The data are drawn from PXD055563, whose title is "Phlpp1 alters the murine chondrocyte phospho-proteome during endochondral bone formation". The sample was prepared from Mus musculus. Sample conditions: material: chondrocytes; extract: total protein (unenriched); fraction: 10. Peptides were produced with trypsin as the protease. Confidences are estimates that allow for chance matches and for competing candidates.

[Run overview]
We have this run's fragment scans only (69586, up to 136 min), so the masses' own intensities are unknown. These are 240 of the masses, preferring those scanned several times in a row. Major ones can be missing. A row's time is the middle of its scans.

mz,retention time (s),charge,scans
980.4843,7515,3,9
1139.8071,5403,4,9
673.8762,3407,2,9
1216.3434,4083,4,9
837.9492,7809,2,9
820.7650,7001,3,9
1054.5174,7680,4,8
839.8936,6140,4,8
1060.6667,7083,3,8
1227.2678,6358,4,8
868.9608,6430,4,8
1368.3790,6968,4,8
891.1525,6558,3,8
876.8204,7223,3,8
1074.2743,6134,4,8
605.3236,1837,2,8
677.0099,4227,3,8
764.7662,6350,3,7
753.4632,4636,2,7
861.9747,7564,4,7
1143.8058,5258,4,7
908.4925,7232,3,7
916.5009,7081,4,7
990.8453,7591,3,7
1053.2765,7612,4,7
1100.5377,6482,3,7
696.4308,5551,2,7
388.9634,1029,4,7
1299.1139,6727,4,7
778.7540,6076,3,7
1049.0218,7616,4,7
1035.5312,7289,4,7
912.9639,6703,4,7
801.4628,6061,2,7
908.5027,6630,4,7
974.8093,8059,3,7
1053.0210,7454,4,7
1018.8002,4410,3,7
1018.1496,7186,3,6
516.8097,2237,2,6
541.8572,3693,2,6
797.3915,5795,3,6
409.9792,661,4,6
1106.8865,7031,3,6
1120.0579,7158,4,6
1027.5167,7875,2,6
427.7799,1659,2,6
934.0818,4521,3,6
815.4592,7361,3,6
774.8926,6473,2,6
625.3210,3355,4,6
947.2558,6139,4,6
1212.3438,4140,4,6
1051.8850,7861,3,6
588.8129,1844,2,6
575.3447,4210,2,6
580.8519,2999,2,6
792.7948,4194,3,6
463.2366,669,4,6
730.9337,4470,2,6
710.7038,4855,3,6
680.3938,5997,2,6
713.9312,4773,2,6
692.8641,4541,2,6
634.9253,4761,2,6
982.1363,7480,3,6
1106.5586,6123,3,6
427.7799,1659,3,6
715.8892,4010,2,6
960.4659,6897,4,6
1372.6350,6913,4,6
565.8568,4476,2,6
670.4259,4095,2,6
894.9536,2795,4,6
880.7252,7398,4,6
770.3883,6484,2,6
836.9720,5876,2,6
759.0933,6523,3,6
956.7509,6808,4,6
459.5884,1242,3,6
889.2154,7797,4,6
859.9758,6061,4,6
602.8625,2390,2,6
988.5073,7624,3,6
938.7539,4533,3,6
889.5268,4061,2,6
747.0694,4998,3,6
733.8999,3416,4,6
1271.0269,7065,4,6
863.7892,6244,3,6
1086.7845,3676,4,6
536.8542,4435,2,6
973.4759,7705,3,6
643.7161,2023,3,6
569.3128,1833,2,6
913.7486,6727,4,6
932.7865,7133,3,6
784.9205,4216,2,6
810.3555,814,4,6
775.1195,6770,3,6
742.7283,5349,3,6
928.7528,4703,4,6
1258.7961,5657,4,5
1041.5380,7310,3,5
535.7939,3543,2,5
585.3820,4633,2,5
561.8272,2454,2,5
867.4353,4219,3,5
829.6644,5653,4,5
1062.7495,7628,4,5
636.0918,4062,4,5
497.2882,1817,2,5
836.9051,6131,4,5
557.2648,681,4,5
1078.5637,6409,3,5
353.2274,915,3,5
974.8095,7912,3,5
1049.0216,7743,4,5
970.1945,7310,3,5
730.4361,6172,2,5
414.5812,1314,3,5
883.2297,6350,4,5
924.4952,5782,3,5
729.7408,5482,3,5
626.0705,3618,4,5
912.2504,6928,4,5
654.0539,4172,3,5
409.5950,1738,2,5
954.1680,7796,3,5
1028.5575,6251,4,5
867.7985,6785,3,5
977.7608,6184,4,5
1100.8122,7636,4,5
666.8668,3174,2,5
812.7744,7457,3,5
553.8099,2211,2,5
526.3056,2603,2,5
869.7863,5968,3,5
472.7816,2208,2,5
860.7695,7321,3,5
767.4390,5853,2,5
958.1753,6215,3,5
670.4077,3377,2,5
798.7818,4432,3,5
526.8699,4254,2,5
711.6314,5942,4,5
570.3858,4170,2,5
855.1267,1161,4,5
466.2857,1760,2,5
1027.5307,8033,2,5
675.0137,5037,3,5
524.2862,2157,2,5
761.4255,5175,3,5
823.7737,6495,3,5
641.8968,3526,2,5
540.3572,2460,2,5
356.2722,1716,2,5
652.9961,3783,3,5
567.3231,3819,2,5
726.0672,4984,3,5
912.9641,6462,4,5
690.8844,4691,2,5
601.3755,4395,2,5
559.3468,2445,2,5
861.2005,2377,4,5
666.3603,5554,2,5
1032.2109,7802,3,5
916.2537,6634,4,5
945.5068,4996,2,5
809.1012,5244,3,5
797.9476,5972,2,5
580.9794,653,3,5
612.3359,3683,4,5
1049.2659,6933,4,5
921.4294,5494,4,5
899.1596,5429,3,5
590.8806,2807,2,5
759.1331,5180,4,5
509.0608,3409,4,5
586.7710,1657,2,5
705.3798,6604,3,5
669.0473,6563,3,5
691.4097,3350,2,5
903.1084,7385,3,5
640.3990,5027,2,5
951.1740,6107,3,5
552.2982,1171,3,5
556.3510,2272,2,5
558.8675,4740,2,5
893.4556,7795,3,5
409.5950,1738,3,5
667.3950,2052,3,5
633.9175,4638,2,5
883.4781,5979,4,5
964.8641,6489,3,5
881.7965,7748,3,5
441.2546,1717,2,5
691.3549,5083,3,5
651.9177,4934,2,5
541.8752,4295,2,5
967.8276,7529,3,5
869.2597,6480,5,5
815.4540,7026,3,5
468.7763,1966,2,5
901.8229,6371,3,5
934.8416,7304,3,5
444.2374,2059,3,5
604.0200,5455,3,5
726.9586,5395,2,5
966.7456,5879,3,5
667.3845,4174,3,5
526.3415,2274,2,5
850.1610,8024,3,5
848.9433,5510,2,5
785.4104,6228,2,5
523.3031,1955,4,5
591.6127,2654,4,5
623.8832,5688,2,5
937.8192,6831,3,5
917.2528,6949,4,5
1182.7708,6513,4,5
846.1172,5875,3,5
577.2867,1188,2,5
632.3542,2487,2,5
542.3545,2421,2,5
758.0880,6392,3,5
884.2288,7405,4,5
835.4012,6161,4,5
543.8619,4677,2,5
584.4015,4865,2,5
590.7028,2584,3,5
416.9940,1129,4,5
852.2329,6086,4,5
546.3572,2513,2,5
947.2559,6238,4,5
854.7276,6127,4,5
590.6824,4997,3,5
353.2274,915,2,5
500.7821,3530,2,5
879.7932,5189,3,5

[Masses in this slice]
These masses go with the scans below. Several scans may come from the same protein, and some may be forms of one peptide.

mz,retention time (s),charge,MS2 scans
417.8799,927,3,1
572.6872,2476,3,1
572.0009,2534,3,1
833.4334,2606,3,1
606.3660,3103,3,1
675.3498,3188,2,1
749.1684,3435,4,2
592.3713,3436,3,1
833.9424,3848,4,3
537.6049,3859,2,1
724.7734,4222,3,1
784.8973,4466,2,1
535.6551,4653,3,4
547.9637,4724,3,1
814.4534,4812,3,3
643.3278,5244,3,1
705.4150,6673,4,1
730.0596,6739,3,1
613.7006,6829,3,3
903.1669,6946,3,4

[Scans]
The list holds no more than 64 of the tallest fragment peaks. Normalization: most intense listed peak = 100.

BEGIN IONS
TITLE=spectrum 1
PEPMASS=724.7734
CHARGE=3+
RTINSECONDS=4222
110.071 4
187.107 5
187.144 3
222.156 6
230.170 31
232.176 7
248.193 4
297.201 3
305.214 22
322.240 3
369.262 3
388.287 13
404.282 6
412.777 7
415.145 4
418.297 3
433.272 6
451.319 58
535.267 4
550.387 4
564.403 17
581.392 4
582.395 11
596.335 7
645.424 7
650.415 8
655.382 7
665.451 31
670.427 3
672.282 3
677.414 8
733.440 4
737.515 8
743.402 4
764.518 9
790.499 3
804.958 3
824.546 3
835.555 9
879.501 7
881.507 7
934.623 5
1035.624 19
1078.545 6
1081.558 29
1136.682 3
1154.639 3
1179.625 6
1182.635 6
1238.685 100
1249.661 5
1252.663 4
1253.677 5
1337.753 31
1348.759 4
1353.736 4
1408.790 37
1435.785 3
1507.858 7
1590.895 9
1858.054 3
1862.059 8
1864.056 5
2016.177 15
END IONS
Assignment: [TMTpro]-K[TMTpro]SPDSDVAVTLK[TMTpro] (prob. 99%)
Source protein: Eukaryotic translation initiation factor 5B (Eif5b, Q05D44)
Assignments:
ion	m/z
cleaved tag	305.214
b1++	369.262
b2++	412.777
int(PDSD)	415.145
y1	451.319
y2	564.403
y3	665.451
b1	737.515
y4	764.518
b10++	804.958
b2	824.546
y5	835.555
y6	934.623
y8	1136.682
b6	1238.685
b7	1337.753
y10	1348.759
b8	1408.790
y11	1435.785
b9	1507.858
b10-H2O	1590.895

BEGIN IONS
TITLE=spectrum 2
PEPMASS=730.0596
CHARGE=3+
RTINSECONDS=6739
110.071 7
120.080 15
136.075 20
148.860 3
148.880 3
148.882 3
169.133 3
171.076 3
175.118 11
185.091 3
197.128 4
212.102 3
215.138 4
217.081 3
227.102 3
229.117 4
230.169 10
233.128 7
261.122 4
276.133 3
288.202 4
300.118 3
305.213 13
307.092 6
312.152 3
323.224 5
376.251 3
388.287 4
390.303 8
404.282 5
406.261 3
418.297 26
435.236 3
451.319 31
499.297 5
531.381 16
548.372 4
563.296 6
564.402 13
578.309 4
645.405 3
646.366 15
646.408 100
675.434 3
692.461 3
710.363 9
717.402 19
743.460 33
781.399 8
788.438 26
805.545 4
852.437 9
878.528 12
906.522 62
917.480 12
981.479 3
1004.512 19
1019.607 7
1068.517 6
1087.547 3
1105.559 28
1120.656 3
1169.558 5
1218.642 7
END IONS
Assignment: [TMTpro]-ILDPYITSEAAFQM[Oxidation]LR (prob. 99%)
Source protein: Type 2 lactosamine alpha-2,3-sialyltransferase (St3gal6, Q8VIB3)
Assignments:
ion	m/z
imm(F)	120.080
imm(Y)	136.075
y1	175.118
int(IT-H2O)	197.128
int(IT)	215.138
int(SE)	217.081
int(LD)	229.117
int(PY-CO)	233.128
int(PY)	261.122
int(FQ)	276.133
y2	288.202
cleaved tag	305.213
a1	390.303
b1	418.297
y3	435.236
y4-CH4SO	499.297
b2	531.381
y4	563.296
y5-CH4SO	646.366
b3	646.408
y5	710.363
y6-CH4SO	717.402
b4	743.460
y6	781.399
y7-CH4SO	788.438
y7	852.437
a5	878.528
b5	906.522
y8-CH4SO	917.480
y8	981.479
y9-CH4SO	1004.512
b6	1019.607
y9	1068.517
y10-CH4SO	1105.559
b7	1120.656
y10	1169.558
y11-CH4SO	1218.642

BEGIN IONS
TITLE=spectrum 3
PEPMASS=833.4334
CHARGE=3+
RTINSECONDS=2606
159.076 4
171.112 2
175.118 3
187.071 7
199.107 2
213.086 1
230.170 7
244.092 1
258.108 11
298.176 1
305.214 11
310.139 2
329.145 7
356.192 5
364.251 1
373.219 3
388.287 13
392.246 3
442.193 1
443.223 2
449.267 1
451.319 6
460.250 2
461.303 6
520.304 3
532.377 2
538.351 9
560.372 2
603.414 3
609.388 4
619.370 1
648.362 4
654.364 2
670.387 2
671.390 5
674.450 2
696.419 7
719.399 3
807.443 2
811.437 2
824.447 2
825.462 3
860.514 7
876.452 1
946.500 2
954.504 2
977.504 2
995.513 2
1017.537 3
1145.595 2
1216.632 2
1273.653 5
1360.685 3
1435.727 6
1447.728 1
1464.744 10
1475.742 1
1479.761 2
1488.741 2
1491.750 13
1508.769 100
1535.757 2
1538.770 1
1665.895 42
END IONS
Assignment: DAAAVK[TMTpro]PTENNEEESASK[TMTpro] (prob. 99%)
Source protein: Eukaryotic translation initiation factor 5B (Eif5b, Q05D44)
Assignments:
ion	m/z
a2	159.076
b2	187.071
b3	258.108
cleaved tag	305.214
b4	329.145
y1	451.319
y2	538.351
y3	609.388
y4	696.419
y5	825.462
b6	860.514
y6	954.504

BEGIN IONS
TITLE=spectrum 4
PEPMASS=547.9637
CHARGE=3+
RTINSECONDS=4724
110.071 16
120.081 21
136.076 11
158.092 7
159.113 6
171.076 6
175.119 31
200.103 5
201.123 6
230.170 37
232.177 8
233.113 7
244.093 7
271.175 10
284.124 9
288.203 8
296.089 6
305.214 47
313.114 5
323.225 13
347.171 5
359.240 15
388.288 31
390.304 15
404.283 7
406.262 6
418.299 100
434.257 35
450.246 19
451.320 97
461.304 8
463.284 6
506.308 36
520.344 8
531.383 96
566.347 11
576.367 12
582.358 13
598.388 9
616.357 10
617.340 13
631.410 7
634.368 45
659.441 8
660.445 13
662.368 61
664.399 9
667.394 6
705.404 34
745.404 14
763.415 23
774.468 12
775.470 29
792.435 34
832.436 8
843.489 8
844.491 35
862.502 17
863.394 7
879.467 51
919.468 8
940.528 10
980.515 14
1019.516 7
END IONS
Assignment: [TMTpro]-EDITSSAQFALR (prob. 99%)
Source protein: Zinc finger RNA-binding protein (Zfr, O88532)
Assignments:
ion	m/z
imm(F)	120.081
y1-NH3	158.092
y1	175.119
y2-NH3	271.175
y2	288.203
cleaved tag	305.214
int(AQF)	347.171
y3	359.240
a1	406.262
b1	434.257
y4	506.308
y5-NH3	617.340
y5	634.368
b3	662.368
y6	705.404
b4-H2O	745.404
b4	763.415
y7	792.435
b5-H2O	832.436
y8	879.467
b6-H2O	919.468
y9	980.515

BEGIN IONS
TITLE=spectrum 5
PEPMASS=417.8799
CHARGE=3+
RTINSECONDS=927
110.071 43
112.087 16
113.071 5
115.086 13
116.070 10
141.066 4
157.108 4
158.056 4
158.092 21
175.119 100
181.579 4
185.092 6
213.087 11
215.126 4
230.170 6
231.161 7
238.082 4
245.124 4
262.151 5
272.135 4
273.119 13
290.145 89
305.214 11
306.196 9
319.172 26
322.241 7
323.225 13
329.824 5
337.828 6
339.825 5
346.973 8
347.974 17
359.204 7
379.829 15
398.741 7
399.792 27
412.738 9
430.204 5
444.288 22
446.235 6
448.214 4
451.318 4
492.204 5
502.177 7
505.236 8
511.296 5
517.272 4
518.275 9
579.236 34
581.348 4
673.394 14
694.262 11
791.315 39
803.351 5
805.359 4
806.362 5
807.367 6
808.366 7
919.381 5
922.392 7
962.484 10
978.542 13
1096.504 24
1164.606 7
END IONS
Assignment: [TMTpro]-RPDSSDDR (prob. 99%)
Source protein: Zinc finger RNA-binding protein (Zfr, O88532)
Assignments:
ion	m/z
imm(R-NH3)	112.087
y1-H2O	157.108
y1-NH3	158.092
y1	175.119
int(PD-CO)	185.092
int(PD)	213.087
b1++	231.161
y2-H2O	272.135
y2-NH3	273.119
y2	290.145
cleaved tag	305.214
y4	492.204
int(PDSSD)	502.177
y5	579.236
b3	673.394
y6	694.262
y7	791.315
b6	962.484

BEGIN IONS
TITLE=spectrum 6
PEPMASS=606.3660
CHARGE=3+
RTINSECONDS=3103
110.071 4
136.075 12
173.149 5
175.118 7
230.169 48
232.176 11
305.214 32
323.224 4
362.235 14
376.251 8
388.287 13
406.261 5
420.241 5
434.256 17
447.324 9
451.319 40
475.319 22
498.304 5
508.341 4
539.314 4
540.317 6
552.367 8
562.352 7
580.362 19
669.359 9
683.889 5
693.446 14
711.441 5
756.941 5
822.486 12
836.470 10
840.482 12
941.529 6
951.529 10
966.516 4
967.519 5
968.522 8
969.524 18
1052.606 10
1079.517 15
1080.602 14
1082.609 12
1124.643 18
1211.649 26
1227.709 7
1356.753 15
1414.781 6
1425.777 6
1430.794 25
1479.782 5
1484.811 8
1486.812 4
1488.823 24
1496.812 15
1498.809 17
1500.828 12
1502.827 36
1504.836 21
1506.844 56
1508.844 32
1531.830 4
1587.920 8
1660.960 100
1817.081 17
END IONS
Assignment: [TMTpro]-EK[TMTpro]EELEK[TMTpro] (prob. 60%); [TMTpro]-EK[TMTpro]EEIEK[TMTpro] (prob. 40%)
Source protein: Eukaryotic translation initiation factor 5B (Eif5b, Q05D44) (or a close relative)
Assignments, assuming the first:
ion	m/z
cleaved tag	305.214
a1	406.261
b1	434.256
y1	451.319
b3++	498.304
y2-H2O	562.352
y2	580.362
b6++	683.889
y3	693.446
y4	822.486
y5	951.529
b4	1124.643
p	1817.081

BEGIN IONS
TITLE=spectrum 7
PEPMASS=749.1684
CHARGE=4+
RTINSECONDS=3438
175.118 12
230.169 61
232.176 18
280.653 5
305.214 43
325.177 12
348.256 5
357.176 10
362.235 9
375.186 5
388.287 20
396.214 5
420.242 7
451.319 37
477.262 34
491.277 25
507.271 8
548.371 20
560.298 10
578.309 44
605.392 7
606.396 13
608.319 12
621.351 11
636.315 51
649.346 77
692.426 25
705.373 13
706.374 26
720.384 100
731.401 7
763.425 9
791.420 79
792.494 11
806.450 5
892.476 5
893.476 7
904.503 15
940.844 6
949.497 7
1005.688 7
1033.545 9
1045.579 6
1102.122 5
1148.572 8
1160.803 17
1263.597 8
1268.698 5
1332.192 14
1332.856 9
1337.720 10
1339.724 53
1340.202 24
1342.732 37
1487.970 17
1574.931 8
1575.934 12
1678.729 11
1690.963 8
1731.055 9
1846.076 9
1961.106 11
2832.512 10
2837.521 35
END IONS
Assignment: [TMTpro]-GDTAAALEDDNEGDK[TMTpro]K[TMTpro]K[TMTpro] (prob. 99%)
Source protein: Eukaryotic translation initiation factor 5B (Eif5b, Q05D44)
Assignments:
ion	m/z
cleaved tag	305.214
b1	362.235
y1	451.319
b2	477.262
b3-H2O	560.298
b3	578.309
a4	621.351
b4	649.346
b5	720.384
a6	763.425
b6	791.420
b7	904.503
b8	1033.545
y10++	1045.579
y11++	1102.122
b9	1148.572
b10	1263.597
y5	1487.970
b14	1678.729
y7	1731.055
y8	1846.076
y9	1961.106

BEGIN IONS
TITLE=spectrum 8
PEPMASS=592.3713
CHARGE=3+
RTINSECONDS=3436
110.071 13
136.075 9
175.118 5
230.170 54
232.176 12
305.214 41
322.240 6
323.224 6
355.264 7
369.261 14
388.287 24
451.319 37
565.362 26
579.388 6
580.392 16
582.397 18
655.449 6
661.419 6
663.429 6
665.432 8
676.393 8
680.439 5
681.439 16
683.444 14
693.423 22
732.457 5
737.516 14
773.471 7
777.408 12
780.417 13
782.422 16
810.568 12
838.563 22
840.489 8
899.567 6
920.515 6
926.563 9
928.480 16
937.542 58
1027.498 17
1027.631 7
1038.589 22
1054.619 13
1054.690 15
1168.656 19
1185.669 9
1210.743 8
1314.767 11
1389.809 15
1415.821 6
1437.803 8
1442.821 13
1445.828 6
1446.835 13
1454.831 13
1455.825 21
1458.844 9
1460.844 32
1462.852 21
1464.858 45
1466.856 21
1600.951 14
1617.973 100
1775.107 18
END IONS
Assignment: [TMTpro]-K[TMTpro]TPFQNK[TMTpro] (prob. 99%)
Source protein: Zinc finger RNA-binding protein (Zfr, O88532)
Assignments:
ion	m/z
cleaved tag	305.214
b1++	369.261
y1	451.319
y2	565.362
y3-NH3	676.393
y3	693.423
b1	737.516
a2	810.568
b2	838.563
y4	840.489
y5-NH3	920.515
y5	937.542
y6	1038.589
b5	1210.743
p	1775.107

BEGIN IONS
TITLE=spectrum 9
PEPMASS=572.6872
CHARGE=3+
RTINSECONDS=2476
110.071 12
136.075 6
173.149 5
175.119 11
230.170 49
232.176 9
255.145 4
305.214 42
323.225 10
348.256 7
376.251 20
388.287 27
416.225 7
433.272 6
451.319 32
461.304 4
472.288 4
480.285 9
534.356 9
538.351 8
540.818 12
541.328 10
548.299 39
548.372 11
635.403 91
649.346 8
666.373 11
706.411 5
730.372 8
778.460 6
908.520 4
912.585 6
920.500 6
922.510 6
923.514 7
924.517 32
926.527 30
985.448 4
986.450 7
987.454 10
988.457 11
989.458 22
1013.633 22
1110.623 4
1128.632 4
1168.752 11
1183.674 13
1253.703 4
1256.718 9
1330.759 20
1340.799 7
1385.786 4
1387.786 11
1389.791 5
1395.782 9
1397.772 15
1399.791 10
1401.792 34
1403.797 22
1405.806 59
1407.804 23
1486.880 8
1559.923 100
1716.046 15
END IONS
Assignment: [TMTpro]-AGDTK[TMTpro]PSK[TMTpro] (prob. 99%)
Source protein: Eukaryotic translation initiation factor 5B (Eif5b, Q05D44)
Assignments:
ion	m/z
cleaved tag	305.214
a1	348.256
b1	376.251
b2	433.272
y1	451.319
y4++	534.356
y2	538.351
b5++	541.328
b3	548.299
y3	635.403
b4	649.346
y5	1168.752
y7	1340.799
p	1716.046

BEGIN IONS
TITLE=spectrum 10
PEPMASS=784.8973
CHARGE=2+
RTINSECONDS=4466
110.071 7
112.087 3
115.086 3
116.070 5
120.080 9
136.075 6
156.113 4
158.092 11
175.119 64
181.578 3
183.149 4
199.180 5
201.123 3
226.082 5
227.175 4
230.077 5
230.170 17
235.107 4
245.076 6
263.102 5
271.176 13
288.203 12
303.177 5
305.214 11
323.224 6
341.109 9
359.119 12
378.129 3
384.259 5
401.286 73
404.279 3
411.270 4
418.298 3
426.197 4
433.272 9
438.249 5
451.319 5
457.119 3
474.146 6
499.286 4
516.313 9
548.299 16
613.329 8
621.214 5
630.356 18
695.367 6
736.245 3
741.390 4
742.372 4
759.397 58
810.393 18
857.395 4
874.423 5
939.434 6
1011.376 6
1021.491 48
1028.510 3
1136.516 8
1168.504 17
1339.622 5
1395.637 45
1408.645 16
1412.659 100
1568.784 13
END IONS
Assignment: [TMTpro]-QDFDENDILR (prob. 99%)
Source protein: Eukaryotic translation initiation factor 5B (Eif5b, Q05D44)
Assignments:
ion	m/z
imm(R-NH3)	112.087
imm(F)	120.080
y1-NH3	158.092
y1	175.119
int(IL-CO)	199.180
int(IL)	227.175
int(ND)	230.077
int(DF-CO)	235.107
int(DE)	245.076
int(DF)	263.102
y2-NH3	271.176
y2	288.203
cleaved tag	305.214
int(DEN-H2O)	341.109
int(DEN)	359.119
int(DFD)	378.129
y3-NH3	384.259
y3	401.286
b1	433.272
int(DEND)	474.146
y4-NH3	499.286
y4	516.313
b2	548.299
y5-NH3	613.329
y5	630.356
b3	695.367
y6-H2O	741.390
y6-NH3	742.372
y6	759.397
b4	810.393
y7-NH3	857.395
y7	874.423
b5	939.434
y8	1021.491
y9	1136.516
b7	1168.504
p	1568.784

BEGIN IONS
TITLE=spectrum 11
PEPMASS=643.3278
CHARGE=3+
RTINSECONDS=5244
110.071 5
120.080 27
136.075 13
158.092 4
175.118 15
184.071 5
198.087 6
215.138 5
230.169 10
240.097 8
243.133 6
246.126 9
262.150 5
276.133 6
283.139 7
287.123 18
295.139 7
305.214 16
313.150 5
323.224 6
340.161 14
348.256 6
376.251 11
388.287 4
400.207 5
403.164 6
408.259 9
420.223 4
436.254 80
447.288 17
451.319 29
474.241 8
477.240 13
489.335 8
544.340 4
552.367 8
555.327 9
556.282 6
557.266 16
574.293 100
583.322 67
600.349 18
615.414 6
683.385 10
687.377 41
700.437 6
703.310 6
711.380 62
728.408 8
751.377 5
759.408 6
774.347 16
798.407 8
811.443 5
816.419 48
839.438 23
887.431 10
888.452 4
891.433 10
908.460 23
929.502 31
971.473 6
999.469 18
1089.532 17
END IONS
Assignment: [TMTpro]-MFQQC[Carbamidomethyl]LELPSQSR (prob. 99%)
Source protein: Nck-associated protein 1 (Nckap1, P28660)
Assignments:
ion	m/z
imm(F)	120.080
y1-NH3	158.092
y1	175.118
int(LE-CO)	215.138
int(LE)	243.133
y2	262.150
int(FQ)	276.133
int(PSQ-H2O)	295.139
cleaved tag	305.214
int(PSQ)	313.150
int(C[Carbamidomethyl]LE)	403.164
a1	408.259
b1	436.254
y4	477.240
a2	555.327
y5-H2O	556.282
y5-NH3	557.266
y5	574.293
b2	583.322
a3	683.385
y6	687.377
b3	711.380
y7-H2O	798.407
a4	811.443
y7	816.419
b4	839.438
y8	929.502
a5	971.473
b5	999.469
y9	1089.532

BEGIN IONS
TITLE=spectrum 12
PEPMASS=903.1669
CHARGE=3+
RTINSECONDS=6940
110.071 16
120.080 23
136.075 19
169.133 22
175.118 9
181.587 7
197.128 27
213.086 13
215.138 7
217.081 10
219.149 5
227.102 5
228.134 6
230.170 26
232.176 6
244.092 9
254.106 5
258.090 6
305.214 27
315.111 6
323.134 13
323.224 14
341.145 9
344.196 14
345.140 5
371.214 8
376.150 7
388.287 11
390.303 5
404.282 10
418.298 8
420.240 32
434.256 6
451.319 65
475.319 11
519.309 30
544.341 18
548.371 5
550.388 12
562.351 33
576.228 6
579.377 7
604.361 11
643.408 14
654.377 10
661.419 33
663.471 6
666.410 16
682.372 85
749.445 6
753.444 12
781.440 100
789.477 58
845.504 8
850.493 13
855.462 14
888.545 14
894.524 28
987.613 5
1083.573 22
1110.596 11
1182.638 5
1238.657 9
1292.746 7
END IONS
Assignment: [TMTpro]-DVYVITDQIPVFVTM[Oxidation]SQK[TMTpro] (prob. 99%)
Source protein: Transmembrane glycoprotein NMB (Gpnmb, Q99P91)
Assignments:
ion	m/z
imm(F)	120.080
imm(Y)	136.075
int(PV-CO)	169.133
int(PV)	197.128
int(IT)	215.138
int(TD)	217.081
int(DQ)	244.092
cleaved tag	305.214
int(PVF)	344.196
int(TDQ)	345.140
b1	420.240
y1	451.319
b2	519.309
y2-NH3	562.351
y2	579.377
a3	654.377
y3	666.410
b3	682.372
y4-CH4SO	749.445
a4	753.444
b4	781.440
y5-CH4SO	850.493
b5	894.524
b7	1110.596
b8	1238.657
y9-CH4SO	1292.746

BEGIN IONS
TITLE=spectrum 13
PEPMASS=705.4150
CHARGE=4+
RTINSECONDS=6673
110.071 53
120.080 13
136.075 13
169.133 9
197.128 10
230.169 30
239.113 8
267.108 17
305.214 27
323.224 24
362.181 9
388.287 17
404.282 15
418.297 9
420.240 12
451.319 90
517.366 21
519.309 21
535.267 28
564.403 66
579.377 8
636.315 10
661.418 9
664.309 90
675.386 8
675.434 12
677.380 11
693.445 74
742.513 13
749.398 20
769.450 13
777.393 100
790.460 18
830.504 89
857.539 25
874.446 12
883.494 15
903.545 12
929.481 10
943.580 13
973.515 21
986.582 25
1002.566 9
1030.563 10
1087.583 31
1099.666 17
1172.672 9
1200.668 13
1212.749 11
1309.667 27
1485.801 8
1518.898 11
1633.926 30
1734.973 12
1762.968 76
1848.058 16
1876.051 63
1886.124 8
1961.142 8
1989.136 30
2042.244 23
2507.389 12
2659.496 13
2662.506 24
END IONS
Assignment: [TMTpro]-DDEIPVLK[TMTpro]DELIHELK[TMTpro] (prob. 99%)
Source protein: Eukaryotic translation initiation factor 5B (Eif5b, Q05D44)
Assignments:
ion	m/z
imm(H)	110.071
int(PV-CO)	169.133
int(PV)	197.128
int(HE-CO)	239.113
int(HE)	267.108
cleaved tag	305.214
b1	420.240
y1	451.319
b2	535.267
y2	564.403
a3	636.315
int(LK[TMTpro]D)	661.418
b3	664.309
y3-H2O	675.434
int(K[TMTpro]DE)	677.380
y3	693.445
int(PVLK[TMTpro])	742.513
a4	749.398
b4	777.393
int(LK[TMTpro]DE)	790.460
y4	830.504
int(PVLK[TMTpro]D)	857.539
b5	874.446
y5	943.580
b6	973.515
int(PVLK[TMTpro]DE)	986.582
b8	1518.898
b9	1633.926
a10	1734.973
b10	1762.968
a11	1848.058
b11	1876.051
a12	1961.142
b12	1989.136
y12	2042.244

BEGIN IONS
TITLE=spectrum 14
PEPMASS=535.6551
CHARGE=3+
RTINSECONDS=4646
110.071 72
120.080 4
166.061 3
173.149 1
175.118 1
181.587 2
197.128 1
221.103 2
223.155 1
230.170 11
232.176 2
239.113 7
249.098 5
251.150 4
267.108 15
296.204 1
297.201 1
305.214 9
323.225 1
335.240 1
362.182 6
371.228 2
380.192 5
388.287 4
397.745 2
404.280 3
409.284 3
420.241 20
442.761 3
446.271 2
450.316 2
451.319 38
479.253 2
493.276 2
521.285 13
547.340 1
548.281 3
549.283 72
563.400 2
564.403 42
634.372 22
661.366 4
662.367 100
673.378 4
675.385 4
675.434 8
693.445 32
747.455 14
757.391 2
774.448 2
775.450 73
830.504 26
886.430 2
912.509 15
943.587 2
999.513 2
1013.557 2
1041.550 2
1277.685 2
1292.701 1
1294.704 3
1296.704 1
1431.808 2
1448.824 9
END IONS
Relative to scan 13, this peptide measures about 1213.69 Da lighter. Recurring here: scan 13's b1, y1, y2, y3, y4 and y5. Moved by the same mass: scan 13's b10 to 549.283 (b2 here), b11 to 662.367 (b3 here), b12 to 775.450 (b4 here).
Assignment: [TMTpro]-DELIHELK[TMTpro] (prob. 99%)
Source protein: Eukaryotic translation initiation factor 5B (Eif5b, Q05D44)
Assignments:
ion	m/z
imm(H)	110.071
int(IH-CO)	223.155
int(HE-CO)	239.113
int(HE-H2O)	249.098
int(IH)	251.150
int(HE)	267.108
cleaved tag	305.214
int(IHE-H2O)	362.182
int(IHE)	380.192
b1	420.241
y1	451.319
int(ELIH)	493.276
b2	549.283
y2	564.403
a3	634.372
b3	662.367
y3-H2O	675.434
y3	693.445
a4	747.455
b4	775.450
y4	830.504
b5	912.509
y5	943.587
a6	1013.557
b6	1041.550

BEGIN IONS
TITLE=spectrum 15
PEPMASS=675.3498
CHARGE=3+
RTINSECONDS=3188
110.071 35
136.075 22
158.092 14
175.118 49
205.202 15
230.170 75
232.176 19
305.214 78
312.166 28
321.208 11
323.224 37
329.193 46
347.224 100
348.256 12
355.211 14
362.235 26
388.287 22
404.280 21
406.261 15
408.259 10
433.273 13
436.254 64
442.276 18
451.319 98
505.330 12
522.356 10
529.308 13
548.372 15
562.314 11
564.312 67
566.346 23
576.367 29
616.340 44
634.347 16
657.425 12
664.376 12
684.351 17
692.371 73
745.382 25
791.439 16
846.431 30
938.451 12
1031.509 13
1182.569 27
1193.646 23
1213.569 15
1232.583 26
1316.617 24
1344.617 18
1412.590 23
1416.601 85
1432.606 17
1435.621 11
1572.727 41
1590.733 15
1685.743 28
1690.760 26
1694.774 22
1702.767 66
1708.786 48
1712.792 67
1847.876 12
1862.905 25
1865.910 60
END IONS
Assignment: [TMTpro]-MQQVGGSGQTESSLPGR at M+1 (prob. 90%)
Source protein: C-Jun-amino-terminal kinase-interacting protein 3 (Mapk8ip3, Q9ESN9)
Assignments:
ion	m/z
y1-NH3	158.092
y1	175.118
cleaved tag	305.214
y3-NH3	312.166
y3	329.193
a1	408.259
b1	436.254
y4	442.276
y5	529.308
b2	564.312
y6	616.340
a3	664.376
b3	692.371
y7	745.382
b4	791.439
y8	846.431
y10	1031.509
y13	1232.583

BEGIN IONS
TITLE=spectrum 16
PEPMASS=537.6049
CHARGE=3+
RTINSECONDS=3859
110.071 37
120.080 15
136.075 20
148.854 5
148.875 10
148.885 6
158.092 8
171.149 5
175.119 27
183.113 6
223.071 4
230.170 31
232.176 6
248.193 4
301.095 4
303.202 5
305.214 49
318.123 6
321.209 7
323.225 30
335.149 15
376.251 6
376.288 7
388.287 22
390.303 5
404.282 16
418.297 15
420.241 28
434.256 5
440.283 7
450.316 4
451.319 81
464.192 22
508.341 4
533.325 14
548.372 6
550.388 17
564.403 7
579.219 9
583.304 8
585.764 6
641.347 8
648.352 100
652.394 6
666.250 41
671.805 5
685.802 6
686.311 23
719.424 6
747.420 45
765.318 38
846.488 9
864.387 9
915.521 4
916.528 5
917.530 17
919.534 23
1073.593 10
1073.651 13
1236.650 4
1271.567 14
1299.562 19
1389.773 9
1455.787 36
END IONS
Assignment: [TMTpro]-VEDVVVSDEC[Carbamidomethyl]R (prob. 99%)
Source protein: Glucosamine 6-phosphate N-acetyltransferase (Gnpnat1, Q9JK38)
Assignments:
ion	m/z
y1-NH3	158.092
y1	175.119
cleaved tag	305.214
y2-NH3	318.123
y2	335.149
a1	376.288
b1	404.282
y3	464.192
b2	533.325
y4	579.219
b3	648.352
y5	666.250
a4	719.424
b4	747.420
y6	765.318
b5	846.488
y7	864.387

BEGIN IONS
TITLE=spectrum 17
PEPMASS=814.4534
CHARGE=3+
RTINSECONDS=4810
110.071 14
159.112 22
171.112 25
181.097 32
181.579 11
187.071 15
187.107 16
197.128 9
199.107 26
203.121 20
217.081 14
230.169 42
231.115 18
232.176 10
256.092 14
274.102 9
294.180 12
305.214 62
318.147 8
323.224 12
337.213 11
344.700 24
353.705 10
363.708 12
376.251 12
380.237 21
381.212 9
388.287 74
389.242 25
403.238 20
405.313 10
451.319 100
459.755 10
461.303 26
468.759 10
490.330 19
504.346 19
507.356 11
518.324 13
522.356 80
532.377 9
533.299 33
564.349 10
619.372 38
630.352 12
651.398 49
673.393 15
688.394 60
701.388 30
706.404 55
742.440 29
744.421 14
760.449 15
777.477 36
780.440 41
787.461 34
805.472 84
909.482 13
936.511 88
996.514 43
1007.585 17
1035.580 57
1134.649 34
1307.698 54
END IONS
Assignment: unassigned

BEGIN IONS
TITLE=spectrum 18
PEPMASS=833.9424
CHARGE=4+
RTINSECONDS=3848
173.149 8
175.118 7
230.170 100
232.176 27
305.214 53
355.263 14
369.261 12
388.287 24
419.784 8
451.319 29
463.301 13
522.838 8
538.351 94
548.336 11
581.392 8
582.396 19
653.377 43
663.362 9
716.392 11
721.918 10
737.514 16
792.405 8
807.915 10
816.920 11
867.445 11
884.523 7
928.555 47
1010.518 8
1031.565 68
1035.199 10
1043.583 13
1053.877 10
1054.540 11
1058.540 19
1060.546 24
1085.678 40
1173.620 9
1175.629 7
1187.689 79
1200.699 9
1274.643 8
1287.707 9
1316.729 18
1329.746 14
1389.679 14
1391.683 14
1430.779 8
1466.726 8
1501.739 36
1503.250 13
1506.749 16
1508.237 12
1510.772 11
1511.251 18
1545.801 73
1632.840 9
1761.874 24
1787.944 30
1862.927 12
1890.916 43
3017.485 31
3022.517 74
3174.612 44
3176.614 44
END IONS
Assignment: [TMTpro]-K[TMTpro]TSFDENDSEELEDK[TMTpro]DSK[TMTpro] (prob. 99%)
Source protein: Eukaryotic translation initiation factor 5B (Eif5b, Q05D44)
Assignments:
ion	m/z
cleaved tag	305.214
b1++	369.261
b2++	419.784
y1	451.319
b3++	463.301
y2	538.351
int(DK[TMTpro])	548.336
y3	653.377
int(DK[TMTpro]D)	663.362
y7++	721.918
b1	737.514
int(EDK[TMTpro]D)	792.405
b9-H2O++	807.915
b9++	816.920
y4	1085.678
b5	1187.689
y5	1200.699
b6	1316.729
y6	1329.746
b16-NH3++	1389.679
b7	1430.779
b8	1545.801
b9	1632.840
b10	1761.874
y10	1787.944
a11	1862.927
b11	1890.916

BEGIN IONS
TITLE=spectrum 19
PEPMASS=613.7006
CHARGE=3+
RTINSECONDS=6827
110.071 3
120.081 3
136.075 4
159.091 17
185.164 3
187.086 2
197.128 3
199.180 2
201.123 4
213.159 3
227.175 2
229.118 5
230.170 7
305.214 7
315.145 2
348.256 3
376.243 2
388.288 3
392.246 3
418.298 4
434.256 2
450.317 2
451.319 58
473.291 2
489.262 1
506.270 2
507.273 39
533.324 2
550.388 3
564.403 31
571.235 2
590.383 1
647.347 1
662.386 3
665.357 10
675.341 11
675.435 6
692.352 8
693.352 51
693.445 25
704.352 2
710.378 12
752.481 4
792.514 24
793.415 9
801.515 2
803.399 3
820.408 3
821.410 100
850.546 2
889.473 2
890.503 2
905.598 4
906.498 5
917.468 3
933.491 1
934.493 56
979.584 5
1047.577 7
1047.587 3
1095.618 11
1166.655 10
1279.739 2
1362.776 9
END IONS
Assignment: [TMTpro]-SDWQLIVELK[TMTpro] (prob. 99%)
Source protein: Eukaryotic translation initiation factor 5B (Eif5b, Q05D44)
Assignments:
ion	m/z
imm(W)	159.091
int(IV-CO)	185.164
int(LI-CO)	199.180
int(VE-CO)	201.123
int(IV)	213.159
int(LI)	227.175
int(VE)	229.118
cleaved tag	305.214
int(WQ)	315.145
b1	392.246
y1	451.319
b2-H2O	489.262
b2	507.273
y2	564.403
a3	665.357
b3-H2O	675.341
y3-H2O	675.435
b3	693.352
y3	693.445
y4	792.514
a4	793.415
b4-H2O	803.399
b4	821.410
y5	905.598
a5	906.498
b5-NH3	917.468
b5	934.493
b6	1047.577

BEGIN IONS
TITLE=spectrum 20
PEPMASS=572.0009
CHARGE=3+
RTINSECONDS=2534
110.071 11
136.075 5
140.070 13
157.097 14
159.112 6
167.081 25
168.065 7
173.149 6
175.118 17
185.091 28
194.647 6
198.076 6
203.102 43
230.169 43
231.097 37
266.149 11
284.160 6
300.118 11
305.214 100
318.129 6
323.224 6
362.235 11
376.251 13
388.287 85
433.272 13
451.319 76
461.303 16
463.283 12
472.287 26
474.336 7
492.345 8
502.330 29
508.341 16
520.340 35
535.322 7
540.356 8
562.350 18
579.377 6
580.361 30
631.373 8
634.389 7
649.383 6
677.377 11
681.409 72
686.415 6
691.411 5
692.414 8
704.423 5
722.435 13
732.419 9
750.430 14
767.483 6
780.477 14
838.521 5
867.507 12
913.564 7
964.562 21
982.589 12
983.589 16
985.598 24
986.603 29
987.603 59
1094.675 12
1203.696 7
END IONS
Assignment: TESK[TMTpro]PSVTEK[TMTpro] (prob. 99%)
Source protein: Microtubule-associated protein 1B (Map1b, P14873)
Assignments:
ion	m/z
a2	203.102
b2	231.097
int(PSV-H2O)	266.149
int(PSV)	284.160
b3-H2O	300.118
cleaved tag	305.214
b3	318.129
y1	451.319
y2-H2O	562.350
y2	580.361
int(ESK[TMTpro]-H2O)	631.373
int(ESK[TMTpro])	649.383
y3	681.409
int(SK[TMTpro]PS)	704.423
a4	722.435
b4-H2O	732.419
b4	750.430
y4	780.477
y5	867.507
y6	964.562

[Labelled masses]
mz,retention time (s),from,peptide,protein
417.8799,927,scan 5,[TMTpro]-RPDSSDDR,Zfr
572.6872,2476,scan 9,[TMTpro]-AGDTK[TMTpro]PSK[TMTpro],Eif5b
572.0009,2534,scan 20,TESK[TMTpro]PSVTEK[TMTpro],Map1b
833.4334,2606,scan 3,DAAAVK[TMTpro]PTENNEEESASK[TMTpro],Eif5b
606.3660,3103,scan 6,[TMTpro]-EK[TMTpro]EELEK[TMTpro] (I or L uncertain),Eif5b (or a close relative)
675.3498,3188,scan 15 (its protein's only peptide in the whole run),[TMTpro]-MQQVGGSGQTESSLPGR at M+1,Mapk8ip3 (rests on one peptide)
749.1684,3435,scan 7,[TMTpro]-GDTAAALEDDNEGDK[TMTpro]K[TMTpro]K[TMTpro],Eif5b
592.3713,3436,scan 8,[TMTpro]-K[TMTpro]TPFQNK[TMTpro],Zfr
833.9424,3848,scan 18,[TMTpro]-K[TMTpro]TSFDENDSEELEDK[TMTpro]DSK[TMTpro],Eif5b
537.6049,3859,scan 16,[TMTpro]-VEDVVVSDEC[Carbamidomethyl]R,Gnpnat1
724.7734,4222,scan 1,[TMTpro]-K[TMTpro]SPDSDVAVTLK[TMTpro],Eif5b
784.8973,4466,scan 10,[TMTpro]-QDFDENDILR,Eif5b
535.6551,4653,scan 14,[TMTpro]-DELIHELK[TMTpro],Eif5b
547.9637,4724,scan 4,[TMTpro]-EDITSSAQFALR,Zfr
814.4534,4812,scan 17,unlabelled,-
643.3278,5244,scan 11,[TMTpro]-MFQQC[Carbamidomethyl]LELPSQSR,Nckap1
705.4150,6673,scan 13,[TMTpro]-DDEIPVLK[TMTpro]DELIHELK[TMTpro],Eif5b
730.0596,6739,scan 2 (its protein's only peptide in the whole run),[TMTpro]-ILDPYITSEAAFQM[Oxidation]LR,St3gal6 (rests on one peptide)
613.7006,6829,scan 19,[TMTpro]-SDWQLIVELK[TMTpro],Eif5b
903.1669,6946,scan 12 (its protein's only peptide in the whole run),[TMTpro]-DVYVITDQIPVFVTM[Oxidation]SQK[TMTpro],Gpnmb (rests on one peptide)

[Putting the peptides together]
- Scans 1, 3, 6, 7, 9, 10, 13, 14, 18 and 19: 10 peptides of Eukaryotic translation initiation factor 5B (Eif5b, Q05D44). These scans cover residues 51-60, 77-94, 106-123, 256-262, 298-314, 574-581, 762-773, 949-964 and 1201-1210 of its 1216 residues. 1 of the peptides could also come from a close relative.
- Scans 4, 5 and 8: 3 peptides of Zinc finger RNA-binding protein (Zfr, O88532). These scans cover residues 311-317, 718-725 and 1008-1019 of its 1074 residues.